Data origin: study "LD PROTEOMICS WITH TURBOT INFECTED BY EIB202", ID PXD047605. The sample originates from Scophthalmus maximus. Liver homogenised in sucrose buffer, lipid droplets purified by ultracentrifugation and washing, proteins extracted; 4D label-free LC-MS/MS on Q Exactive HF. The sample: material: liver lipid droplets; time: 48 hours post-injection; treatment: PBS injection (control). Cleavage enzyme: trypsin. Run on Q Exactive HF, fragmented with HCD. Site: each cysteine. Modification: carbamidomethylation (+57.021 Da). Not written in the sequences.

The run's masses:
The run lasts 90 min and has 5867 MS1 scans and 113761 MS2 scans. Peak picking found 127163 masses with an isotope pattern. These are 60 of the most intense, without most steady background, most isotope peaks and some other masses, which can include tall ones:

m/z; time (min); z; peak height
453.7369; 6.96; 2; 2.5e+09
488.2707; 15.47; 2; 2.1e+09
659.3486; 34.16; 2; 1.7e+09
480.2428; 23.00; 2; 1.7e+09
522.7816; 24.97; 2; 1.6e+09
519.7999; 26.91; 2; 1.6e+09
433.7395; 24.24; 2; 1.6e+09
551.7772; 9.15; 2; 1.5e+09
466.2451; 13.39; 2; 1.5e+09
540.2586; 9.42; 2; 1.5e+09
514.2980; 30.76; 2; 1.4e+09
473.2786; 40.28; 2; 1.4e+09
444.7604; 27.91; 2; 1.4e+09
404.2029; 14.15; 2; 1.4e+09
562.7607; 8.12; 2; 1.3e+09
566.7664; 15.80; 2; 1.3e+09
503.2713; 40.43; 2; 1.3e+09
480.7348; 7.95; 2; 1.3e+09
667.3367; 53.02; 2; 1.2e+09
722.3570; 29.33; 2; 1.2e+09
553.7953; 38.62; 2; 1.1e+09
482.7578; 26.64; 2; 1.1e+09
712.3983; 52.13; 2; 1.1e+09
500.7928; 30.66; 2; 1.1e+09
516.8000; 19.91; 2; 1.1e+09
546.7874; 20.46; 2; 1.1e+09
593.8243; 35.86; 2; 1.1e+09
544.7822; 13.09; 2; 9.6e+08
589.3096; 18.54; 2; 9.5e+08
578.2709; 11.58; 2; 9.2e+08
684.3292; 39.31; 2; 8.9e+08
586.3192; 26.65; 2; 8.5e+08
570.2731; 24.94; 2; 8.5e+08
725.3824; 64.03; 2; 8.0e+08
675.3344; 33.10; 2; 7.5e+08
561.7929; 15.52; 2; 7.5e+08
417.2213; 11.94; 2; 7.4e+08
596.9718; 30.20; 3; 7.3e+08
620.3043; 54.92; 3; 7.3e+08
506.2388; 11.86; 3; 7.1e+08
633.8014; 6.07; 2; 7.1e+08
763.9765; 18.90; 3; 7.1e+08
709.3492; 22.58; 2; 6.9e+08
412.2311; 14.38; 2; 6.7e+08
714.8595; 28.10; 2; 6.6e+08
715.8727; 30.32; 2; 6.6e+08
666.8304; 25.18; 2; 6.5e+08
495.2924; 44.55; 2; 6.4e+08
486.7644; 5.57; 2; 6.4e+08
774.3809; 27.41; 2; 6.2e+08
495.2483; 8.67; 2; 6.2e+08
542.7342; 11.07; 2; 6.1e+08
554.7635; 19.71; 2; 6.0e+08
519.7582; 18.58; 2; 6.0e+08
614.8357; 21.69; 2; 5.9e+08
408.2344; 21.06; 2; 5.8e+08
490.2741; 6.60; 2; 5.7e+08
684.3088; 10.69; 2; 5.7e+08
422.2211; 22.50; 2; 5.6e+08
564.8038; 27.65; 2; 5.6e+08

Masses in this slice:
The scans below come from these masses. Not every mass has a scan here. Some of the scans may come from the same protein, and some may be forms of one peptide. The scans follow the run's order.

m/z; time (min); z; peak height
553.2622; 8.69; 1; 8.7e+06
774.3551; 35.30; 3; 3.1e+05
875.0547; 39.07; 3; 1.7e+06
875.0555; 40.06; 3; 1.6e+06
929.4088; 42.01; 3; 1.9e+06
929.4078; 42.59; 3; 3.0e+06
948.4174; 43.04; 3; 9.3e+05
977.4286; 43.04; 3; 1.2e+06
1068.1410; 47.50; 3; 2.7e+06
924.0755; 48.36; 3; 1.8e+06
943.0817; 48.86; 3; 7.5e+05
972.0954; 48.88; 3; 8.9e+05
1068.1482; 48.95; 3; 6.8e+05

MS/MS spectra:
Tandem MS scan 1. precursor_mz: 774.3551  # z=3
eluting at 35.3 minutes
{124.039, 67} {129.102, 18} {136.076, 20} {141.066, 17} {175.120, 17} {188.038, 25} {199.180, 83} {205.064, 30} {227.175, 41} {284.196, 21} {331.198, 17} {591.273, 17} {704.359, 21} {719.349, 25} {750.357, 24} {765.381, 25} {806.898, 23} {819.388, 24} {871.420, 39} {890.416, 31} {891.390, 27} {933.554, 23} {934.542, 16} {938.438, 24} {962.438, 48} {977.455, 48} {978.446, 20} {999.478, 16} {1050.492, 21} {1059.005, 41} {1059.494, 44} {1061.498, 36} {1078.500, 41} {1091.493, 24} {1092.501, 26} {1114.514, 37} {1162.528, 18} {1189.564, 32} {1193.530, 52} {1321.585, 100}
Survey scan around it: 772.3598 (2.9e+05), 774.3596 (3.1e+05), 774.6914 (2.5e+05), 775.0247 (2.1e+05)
Likeliest peptide: GM(ox)GGGGFELSNALDQSSGHLNEK [fairly confident]
Source protein: Keratin 93 (krt94, A0A6A4SY98) (or a close relative)
Explained peaks: y8 (871.42), y9 (999.48), y10 (1114.51), y14++ (750.36), y15++ (806.90), y21++ (1059.01), b2 (205.06), y1-H2O (129.10), y21-NH3++ (1050.49), b2-CH4SO (141.07)

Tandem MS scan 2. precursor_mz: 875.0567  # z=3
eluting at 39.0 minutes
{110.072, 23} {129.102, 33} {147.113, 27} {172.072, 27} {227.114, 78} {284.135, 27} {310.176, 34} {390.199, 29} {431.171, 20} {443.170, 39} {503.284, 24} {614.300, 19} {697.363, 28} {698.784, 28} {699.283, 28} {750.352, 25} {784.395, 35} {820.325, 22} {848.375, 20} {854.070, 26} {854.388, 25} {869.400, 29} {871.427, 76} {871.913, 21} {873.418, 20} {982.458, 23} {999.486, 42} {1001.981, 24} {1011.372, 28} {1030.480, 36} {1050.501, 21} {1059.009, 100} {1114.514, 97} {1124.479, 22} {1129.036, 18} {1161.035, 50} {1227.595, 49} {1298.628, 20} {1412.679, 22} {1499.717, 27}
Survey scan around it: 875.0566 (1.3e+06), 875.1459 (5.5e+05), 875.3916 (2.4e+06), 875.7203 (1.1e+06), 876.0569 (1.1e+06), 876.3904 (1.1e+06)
Relative to scan 1, this peptide measures about 302.10 Da heavier. Recurring here: scan 1's y8, y9, y10, y14++ and y21++.
Likeliest peptide: GGGMGM(ox)GGGGFELSNALDQSSGHLNEK [fairly confident] / GGGM(ox)GMGGGGFELSNALDQSSGHLNEK [doubtful]
Source protein: Keratin 93 (krt94, A0A6A4SY98) (or a close relative)
Explained peaks for the first candidate: y1 (147.11), y3 (390.20), y4 (503.28), y6 (697.36), y7 (784.40), y8 (871.43), y9 (999.49), y10 (1114.51), y11 (1227.60), y11++ (614.30), y12 (1298.63), y13 (1412.68), y14 (1499.72), y14++ (750.35), y19++ (1001.98), y20++ (1030.48), y21++ (1059.01), y23++ (1161.04), b3 (172.07), b12 (1011.37), y1-H2O (129.10), y9-NH3 (982.46), y23-CH4SO++ (1129.04), b6-CH4SO (443.17), H immonium (110.07)

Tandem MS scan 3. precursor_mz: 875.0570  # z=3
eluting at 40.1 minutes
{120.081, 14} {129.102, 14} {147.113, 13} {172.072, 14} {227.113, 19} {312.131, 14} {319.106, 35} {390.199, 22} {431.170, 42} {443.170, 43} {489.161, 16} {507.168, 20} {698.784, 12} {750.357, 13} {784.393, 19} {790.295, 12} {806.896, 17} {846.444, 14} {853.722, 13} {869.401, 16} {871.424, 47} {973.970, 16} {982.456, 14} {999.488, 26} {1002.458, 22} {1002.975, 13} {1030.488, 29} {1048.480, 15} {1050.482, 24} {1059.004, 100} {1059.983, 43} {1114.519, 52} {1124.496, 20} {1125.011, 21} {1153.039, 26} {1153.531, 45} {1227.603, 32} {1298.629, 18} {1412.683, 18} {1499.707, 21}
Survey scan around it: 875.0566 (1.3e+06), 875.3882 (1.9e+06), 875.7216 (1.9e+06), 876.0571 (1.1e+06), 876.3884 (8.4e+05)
The same precursor as scan 2. A modification may sit on another residue here, which would move the fragments between the two sites. Recurring here: scan 2's y10, y11, y12, y13, y14, y14++, y20++ and y21++.
Likeliest peptide: GGGM(ox)GMGGGGFELSNALDQSSGHLNEK [fairly confident] / GGGMGM(ox)GGGGFELSNALDQSSGHLNEK [doubtful]
Source protein: Keratin 93 (krt94, A0A6A4SY98) (or a close relative)
Explained peaks for the first candidate: y1 (147.11), y3 (390.20), y7 (784.39), y8 (871.42), y9 (999.49), y10 (1114.52), y11 (1227.60), y12 (1298.63), y13 (1412.68), y14 (1499.71), y14++ (750.36), y15++ (806.90), y20++ (1030.49), y21++ (1059.00), y23++ (1153.04), b3 (172.07), b4 (319.11), b6 (507.17), y1-H2O (129.10), y9-NH3 (982.46), y21-NH3++ (1050.48), b5-CH4SO (312.13), b6-CH4SO (443.17), b6-H2O (489.16), precursor-CH4SO+++ (853.72), F immonium (120.08), y23++ iso1 (1153.53)

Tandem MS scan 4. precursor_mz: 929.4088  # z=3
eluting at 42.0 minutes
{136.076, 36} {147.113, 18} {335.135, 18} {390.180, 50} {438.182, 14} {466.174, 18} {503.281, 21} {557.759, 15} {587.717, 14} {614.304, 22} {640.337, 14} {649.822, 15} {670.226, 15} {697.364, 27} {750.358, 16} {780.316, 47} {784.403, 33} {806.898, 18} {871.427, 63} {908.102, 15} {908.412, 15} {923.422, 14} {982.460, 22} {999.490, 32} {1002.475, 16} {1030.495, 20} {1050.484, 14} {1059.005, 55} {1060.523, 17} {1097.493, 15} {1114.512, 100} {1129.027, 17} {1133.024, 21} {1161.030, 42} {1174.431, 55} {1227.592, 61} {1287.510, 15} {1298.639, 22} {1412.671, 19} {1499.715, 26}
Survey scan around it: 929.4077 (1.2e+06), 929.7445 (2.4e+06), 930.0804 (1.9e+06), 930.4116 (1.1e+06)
Relative to scan 3, this peptide measures about 163.06 Da heavier. The peaks in common include that scan's y11, y12, y13, y14, y14++, y15++, y20++ and y21++. Moved by the same mass: scan 3's b3 to 335.14 (b4 here), b6 to 670.23 (b7 here).
Likeliest peptide: YGGGMGM(ox)GGGGFELSNALDQSSGHLNEK [confident]
Source protein: Keratin 93 (krt94, A0A6A4SY98) (or a close relative)
Explained peaks: y1 (147.11), y4 (503.28), y5 (640.34), y6 (697.36), y7 (784.40), y8 (871.43), y9 (999.49), y10 (1114.51), y10++ (557.76), y11 (1227.59), y11++ (614.30), y12 (1298.64), y12++ (649.82), y13 (1412.67), y14 (1499.72), y14++ (750.36), y15++ (806.90), y20++ (1030.50), y21++ (1059.01), y23++ (1161.03), b4 (335.14), b5 (466.17), b7 (670.23), b13 (1174.43), b14 (1287.51), y9-NH3 (982.46), y10-NH3 (1097.49), y21-NH3++ (1050.48), y23-CH4SO++ (1129.03), a5 (438.18), precursor-H2O+++ (923.42), Y immonium (136.08)

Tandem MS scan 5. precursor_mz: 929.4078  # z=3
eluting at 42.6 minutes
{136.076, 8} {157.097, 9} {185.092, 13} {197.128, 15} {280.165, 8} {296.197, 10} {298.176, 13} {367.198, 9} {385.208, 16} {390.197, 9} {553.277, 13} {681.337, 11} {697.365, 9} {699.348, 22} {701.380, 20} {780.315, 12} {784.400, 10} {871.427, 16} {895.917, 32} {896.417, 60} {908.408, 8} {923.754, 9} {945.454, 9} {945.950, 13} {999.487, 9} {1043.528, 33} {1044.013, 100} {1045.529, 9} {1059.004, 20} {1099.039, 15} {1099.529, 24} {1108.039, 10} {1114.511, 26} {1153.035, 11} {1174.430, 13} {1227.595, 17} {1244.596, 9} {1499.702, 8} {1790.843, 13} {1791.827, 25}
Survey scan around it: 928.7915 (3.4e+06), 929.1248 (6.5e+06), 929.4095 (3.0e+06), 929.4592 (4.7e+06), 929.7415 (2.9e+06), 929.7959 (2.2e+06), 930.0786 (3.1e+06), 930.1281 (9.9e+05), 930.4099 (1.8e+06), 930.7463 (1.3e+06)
The same precursor as scan 4. A modification may sit on another residue here, which would move the fragments between the two sites. Recurring here: scan 4's y6, y7, y8, y9, y10, y11, y14 and y21++.
Likeliest peptide: YGGGM(ox)GMGGGGFELSNALDQSSGHLNEK [leaning] / YGGGMGM(ox)GGGGFELSNALDQSSGHLNEK [doubtful]
Source protein: Keratin 93 (krt94, A0A6A4SY98) (or a close relative)
Explained peaks for the first candidate: y3 (390.20), y6 (697.37), y7 (784.40), y8 (871.43), y9 (999.49), y10 (1114.51), y11 (1227.60), y14 (1499.70), y21++ (1059.00), y23++ (1153.04), b13 (1174.43), Y immonium (136.08)

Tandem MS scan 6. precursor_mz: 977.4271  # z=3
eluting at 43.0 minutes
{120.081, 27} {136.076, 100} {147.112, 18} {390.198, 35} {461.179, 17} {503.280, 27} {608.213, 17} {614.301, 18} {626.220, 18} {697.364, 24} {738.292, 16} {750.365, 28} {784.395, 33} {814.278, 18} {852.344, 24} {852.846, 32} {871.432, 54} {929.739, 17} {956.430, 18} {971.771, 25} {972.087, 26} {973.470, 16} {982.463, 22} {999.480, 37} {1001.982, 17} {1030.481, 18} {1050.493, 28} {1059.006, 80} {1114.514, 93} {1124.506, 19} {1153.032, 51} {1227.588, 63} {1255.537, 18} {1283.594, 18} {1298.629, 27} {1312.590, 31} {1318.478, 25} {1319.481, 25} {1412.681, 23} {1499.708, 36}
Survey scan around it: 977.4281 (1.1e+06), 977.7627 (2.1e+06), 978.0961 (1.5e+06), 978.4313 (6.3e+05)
Against scan 4, the neutral mass is about 144.05 Da heavier. The peaks in common include that scan's y11, y11++, y12, y13, y14, y14++, y20++ and y21++. Shifted by that mass: scan 4's b7 to 814.28 (b9 here), b13 to 1318.48 (b15 here).
Likeliest peptide: SGYGGGM(ox)GMGGGGFELSNALDQSSGHLNEK [confident]
Source protein: Keratin 93 (krt94, A0A6A4SY98) (or a close relative)
Explained peaks: y1 (147.11), y3 (390.20), y4 (503.28), y6 (697.36), y7 (784.40), y8 (871.43), y9 (999.48), y10 (1114.51), y11 (1227.59), y11++ (614.30), y12 (1298.63), y13 (1412.68), y14 (1499.71), y14++ (750.37), y18++ (973.47), y19++ (1001.98), y20++ (1030.48), y21++ (1059.01), y22++ (1124.51), y23++ (1153.03), y26++ (1283.59), b7 (626.22), b9 (814.28), b15 (1318.48), y9-NH3 (982.46), y21-NH3++ (1050.49), b6-H2O (461.18), b7-H2O (608.21), precursor-NH3+++ (971.77), F immonium (120.08), Y immonium (136.08), b15 iso1 (1319.48)

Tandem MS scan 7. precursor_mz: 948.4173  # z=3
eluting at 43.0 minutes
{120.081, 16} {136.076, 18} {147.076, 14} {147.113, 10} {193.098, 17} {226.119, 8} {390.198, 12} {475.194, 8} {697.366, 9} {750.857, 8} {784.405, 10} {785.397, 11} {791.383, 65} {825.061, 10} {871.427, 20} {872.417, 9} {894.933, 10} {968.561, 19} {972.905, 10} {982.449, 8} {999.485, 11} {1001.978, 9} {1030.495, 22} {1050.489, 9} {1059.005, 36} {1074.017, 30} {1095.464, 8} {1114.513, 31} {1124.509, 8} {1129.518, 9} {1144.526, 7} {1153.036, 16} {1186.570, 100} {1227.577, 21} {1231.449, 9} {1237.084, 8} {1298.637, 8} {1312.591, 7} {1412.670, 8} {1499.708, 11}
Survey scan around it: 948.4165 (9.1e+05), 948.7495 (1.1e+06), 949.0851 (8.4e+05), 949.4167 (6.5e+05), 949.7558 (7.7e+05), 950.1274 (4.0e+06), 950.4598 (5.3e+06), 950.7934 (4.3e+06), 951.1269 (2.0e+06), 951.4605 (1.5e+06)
Against scan 4, the neutral mass is about 57.03 Da heavier. Recurring here: that scan's y8, y9, y10, y12, y13, y14, y20++ and y21++. Shifted by that mass: that scan's b13 to 1231.45 (b14 here).
Likeliest peptide: GYGGGM(ox)GMGGGGFELSNALDQSSGHLNEK [confident]
Source protein: Keratin 93 (krt94, A0A6A4SY98) (or a close relative)
Explained peaks: y1 (147.11), y3 (390.20), y6 (697.37), y7 (784.41), y8 (871.43), y9 (999.49), y10 (1114.51), y12 (1298.64), y13 (1412.67), y14 (1499.71), y19++ (1001.98), y20++ (1030.50), y21++ (1059.01), y22++ (1124.51), y23++ (1153.04), b14 (1231.45), y9-NH3 (982.45), y21-NH3++ (1050.49), y23-NH3++ (1144.53), b6-CH4SO (475.19), a2 (193.10), F immonium (120.08), Y immonium (136.08)

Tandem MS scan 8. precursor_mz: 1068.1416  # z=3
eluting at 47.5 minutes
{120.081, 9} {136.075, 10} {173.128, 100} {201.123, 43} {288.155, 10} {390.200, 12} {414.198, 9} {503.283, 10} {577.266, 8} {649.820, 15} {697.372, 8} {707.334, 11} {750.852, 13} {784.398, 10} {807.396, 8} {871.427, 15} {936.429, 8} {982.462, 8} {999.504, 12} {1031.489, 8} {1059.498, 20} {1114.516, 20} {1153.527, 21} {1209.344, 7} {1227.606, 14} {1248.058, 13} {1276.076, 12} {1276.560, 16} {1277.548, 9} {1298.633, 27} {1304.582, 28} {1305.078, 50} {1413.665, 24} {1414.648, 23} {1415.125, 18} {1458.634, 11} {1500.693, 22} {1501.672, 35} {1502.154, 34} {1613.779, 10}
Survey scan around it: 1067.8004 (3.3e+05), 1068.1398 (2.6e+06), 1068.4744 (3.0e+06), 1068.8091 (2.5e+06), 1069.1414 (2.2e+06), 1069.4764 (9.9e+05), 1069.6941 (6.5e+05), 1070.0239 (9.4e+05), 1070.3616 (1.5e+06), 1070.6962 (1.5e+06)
Relative to scan 6, this peptide measures about 272.14 Da heavier. The peaks in common include scan 6's y3, y4, y6, y7, y8, y10, y11 and y12.
Likeliest peptide: TVSSGYGGGMGMGGGGFELSN(deam)ALDQSSGHLNEK [confident]
Source protein: Keratin 93 (krt94, A0A6A4SY98) (or a close relative)
Explained peaks: y3 (390.20), y4 (503.28), y6 (697.37), y7 (784.40), y8 (871.43), y9 (999.50), y10 (1114.52), y11 (1227.61), y12 (1298.63), y12++ (649.82), y13 (1413.67), y13++ (707.33), y14 (1500.69), y14++ (750.85), y15 (1613.78), y15++ (807.40), y21++ (1059.50), y23++ (1153.53), y26++ (1276.08), y27++ (1304.58), y31++ (1501.67), b2 (201.12), b3 (288.16), y9-NH3 (982.46), y17-H2O++ (936.43), b5-H2O (414.20), b6-H2O (577.27), a2 (173.13), F immonium (120.08), Y immonium (136.08), y27++ iso1 (1305.08)

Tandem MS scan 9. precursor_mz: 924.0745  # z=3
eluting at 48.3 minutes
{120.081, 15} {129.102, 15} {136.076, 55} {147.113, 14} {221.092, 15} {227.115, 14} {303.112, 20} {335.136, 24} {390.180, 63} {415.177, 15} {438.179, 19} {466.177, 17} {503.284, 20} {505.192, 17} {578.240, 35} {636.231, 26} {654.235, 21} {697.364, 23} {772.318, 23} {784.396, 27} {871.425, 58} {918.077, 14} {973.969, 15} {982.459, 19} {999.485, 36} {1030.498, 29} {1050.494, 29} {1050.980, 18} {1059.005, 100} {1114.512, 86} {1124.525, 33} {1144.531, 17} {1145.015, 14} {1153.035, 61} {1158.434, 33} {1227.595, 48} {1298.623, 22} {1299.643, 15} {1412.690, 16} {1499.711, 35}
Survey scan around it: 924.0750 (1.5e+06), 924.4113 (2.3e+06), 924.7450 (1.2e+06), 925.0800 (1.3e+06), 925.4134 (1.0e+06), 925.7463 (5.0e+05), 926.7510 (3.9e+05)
Relative to scan 4, the neutral mass is about 16.00 Da lighter. Recurring here: that scan's y9, y10, y11, y12, y13, y14, y20++ and y21++. Shifted by that mass, divided by the ion's charge: scan 4's b7 to 654.24, b13 to 1158.43, y23++ to 1153.04.
Likeliest peptide: YGGGMGMGGGGFELSNALDQSSGHLNEK [confident]
Source protein: Keratin 93 (krt94, A0A6A4SY98) (or a close relative)
Explained peaks: y1 (147.11), y4 (503.28), y6 (697.36), y7 (784.40), y8 (871.43), y9 (999.49), y10 (1114.51), y11 (1227.60), y12 (1298.62), y13 (1412.69), y14 (1499.71), y20++ (1030.50), y21++ (1059.01), y22++ (1124.53), y23++ (1153.04), b2 (221.09), b4 (335.14), b5 (466.18), b7 (654.24), b13 (1158.43), y1-H2O (129.10), y9-NH3 (982.46), y21-NH3++ (1050.49), y23-NH3++ (1144.53), b6-H2O (505.19), b7-H2O (636.23), a5 (438.18), precursor-H2O+++ (918.08), internal GGGM (303.11), F immonium (120.08), Y immonium (136.08)

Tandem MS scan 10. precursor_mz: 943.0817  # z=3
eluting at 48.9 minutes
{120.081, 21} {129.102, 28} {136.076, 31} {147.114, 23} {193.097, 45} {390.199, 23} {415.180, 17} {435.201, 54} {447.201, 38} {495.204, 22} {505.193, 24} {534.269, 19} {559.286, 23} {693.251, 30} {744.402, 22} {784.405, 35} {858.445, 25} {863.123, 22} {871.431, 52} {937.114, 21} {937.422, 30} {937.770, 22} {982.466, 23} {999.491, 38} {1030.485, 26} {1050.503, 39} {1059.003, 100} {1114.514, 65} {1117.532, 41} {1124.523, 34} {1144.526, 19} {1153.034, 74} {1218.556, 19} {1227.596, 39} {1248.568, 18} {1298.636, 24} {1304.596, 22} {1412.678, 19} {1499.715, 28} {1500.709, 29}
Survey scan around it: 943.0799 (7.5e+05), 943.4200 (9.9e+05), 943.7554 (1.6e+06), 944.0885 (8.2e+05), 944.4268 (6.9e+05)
Compared with scan 7, the neutral mass is about 16.01 Da lighter. The peaks in common include that scan's y10, y12, y13, y14, y20++, y21++, y22++ and y23++.
Likeliest peptide: GYGGGMGMGGGGFELSNALDQSSGHLNEK [confident]
Source protein: Keratin 93 (krt94, A0A6A4SY98) (or a close relative)
Explained peaks: y1 (147.11), y3 (390.20), y7 (784.41), y8 (871.43), y9 (999.49), y10 (1114.51), y11 (1227.60), y12 (1298.64), y13 (1412.68), y14 (1499.72), y20++ (1030.49), y21++ (1059.00), y22++ (1124.52), y23++ (1153.03), y24++ (1218.56), y1-H2O (129.10), y9-NH3 (982.47), y23-NH3++ (1144.53), b6-H2O (505.19), b8-H2O (693.25), a2 (193.10), precursor-NH3+++ (937.42), F immonium (120.08), Y immonium (136.08), y14 iso1 (1500.71)

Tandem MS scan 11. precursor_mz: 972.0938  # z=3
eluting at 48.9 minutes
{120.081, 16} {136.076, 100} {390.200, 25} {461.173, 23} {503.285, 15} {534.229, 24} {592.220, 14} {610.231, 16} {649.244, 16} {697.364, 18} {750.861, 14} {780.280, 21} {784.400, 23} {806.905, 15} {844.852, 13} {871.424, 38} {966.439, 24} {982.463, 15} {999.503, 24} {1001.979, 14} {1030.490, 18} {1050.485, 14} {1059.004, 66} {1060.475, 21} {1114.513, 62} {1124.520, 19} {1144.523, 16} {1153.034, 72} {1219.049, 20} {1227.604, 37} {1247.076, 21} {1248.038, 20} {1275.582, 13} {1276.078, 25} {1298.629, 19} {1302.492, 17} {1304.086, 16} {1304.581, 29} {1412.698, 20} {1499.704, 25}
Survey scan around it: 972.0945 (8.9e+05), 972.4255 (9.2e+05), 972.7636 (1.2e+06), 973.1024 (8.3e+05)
Compared with scan 6, the neutral mass is about 16.00 Da lighter. Shared peaks include that scan's y12, y13, y14, y19++, y20++, y21++, y22++ and y23++. Moved by the same mass, divided by the ion's charge: scan 6's b7 to 610.23, b15 to 1302.49, y26++ to 1275.58.
Likeliest peptide: SGYGGGMGMGGGGFELSNALDQSSGHLNEK [confident]
Source protein: Keratin 93 (krt94, A0A6A4SY98) (or a close relative)
Explained peaks: y3 (390.20), y4 (503.29), y6 (697.36), y7 (784.40), y8 (871.42), y9 (999.50), y10 (1114.51), y11 (1227.60), y12 (1298.63), y13 (1412.70), y14 (1499.70), y15++ (806.91), y19++ (1001.98), y20++ (1030.49), y21++ (1059.00), y22++ (1124.52), y23++ (1153.03), y25++ (1247.08), y26++ (1275.58), y27++ (1304.09), b7 (610.23), b15 (1302.49), y9-NH3 (982.46), y21-NH3++ (1050.49), y23-NH3++ (1144.52), b6-H2O (461.17), b7-H2O (592.22), b8-H2O (649.24), b9-H2O (780.28), F immonium (120.08), Y immonium (136.08), y26++ iso1 (1276.08), y27++ iso1 (1304.58)

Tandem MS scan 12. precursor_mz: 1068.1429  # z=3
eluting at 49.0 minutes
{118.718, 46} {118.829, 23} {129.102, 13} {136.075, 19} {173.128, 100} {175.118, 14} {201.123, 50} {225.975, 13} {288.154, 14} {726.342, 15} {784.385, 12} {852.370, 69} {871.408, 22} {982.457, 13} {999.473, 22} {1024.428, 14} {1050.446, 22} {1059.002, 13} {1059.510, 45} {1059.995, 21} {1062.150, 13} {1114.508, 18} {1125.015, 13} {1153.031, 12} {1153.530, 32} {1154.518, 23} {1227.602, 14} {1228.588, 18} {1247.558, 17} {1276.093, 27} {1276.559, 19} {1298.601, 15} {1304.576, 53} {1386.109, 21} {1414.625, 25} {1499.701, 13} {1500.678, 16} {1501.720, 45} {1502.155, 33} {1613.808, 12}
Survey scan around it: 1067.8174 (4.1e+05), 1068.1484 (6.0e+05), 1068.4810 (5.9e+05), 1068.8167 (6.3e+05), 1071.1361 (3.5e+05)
The same precursor as scan 8, but 2 min later. Shared peaks include scan 8's y7, y10, y11, y14, y15, y21++, y23++ and y27++.
Likeliest peptide: TVSSGYGGGMGMGGGGFELSN(deam)ALDQSSGHLNEK [tentative]
Source protein: Keratin 93 (krt94, A0A6A4SY98) (or a close relative), if the peptide is right
Explained peaks: y7 (784.39), y9 (999.47), y10 (1114.51), y11 (1227.60), y14 (1500.68), y15 (1613.81), y21++ (1059.51), y22++ (1125.02), y23++ (1153.53), y25++ (1247.56), y27++ (1304.58), y28++ (1386.11), y29++ (1414.63), b2 (201.12), b3 (288.15), y1-H2O (129.10), y9-NH3 (982.46), a2 (173.13), precursor-H2O+++ (1062.15), Y immonium (136.08)

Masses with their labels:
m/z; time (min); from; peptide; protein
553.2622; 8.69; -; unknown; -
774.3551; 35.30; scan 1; GM(ox)GGGGFELSNALDQSSGHLNEK; krt94 (or a close relative)
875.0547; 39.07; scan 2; GGGMGM(ox)GGGGFELSNALDQSSGHLNEK (site uncertain); krt94 (or a close relative)
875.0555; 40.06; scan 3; GGGM(ox)GMGGGGFELSNALDQSSGHLNEK (site uncertain); krt94 (or a close relative)
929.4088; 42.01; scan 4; YGGGMGM(ox)GGGGFELSNALDQSSGHLNEK; krt94 (or a close relative)
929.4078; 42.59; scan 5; YGGGM(ox)GMGGGGFELSNALDQSSGHLNEK (site uncertain); krt94 (or a close relative)
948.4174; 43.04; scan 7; GYGGGM(ox)GMGGGGFELSNALDQSSGHLNEK; krt94 (or a close relative)
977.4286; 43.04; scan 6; SGYGGGM(ox)GMGGGGFELSNALDQSSGHLNEK; krt94 (or a close relative)
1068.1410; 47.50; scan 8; TVSSGYGGGMGMGGGGFELSN(deam)ALDQSSGHLNEK; krt94 (or a close relative)
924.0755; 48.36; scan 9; YGGGMGMGGGGFELSNALDQSSGHLNEK; krt94 (or a close relative)
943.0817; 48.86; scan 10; GYGGGMGMGGGGFELSNALDQSSGHLNEK; krt94 (or a close relative)
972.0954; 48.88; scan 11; SGYGGGMGMGGGGFELSNALDQSSGHLNEK; krt94 (or a close relative)
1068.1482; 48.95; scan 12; TVSSGYGGGMGMGGGGFELSN(deam)ALDQSSGHLNEK (uncertain); krt94 (or a close relative), if the peptide is right

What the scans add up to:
- Scans 1, 2, 3, 4, 5, 6, 7, 8, 9, 10 and 11: 6 peptides of Keratin 93 (krt94, A0A6A4SY98). These scans cover residues 49-81 of its 410 residues. Scan 12 may belong here too.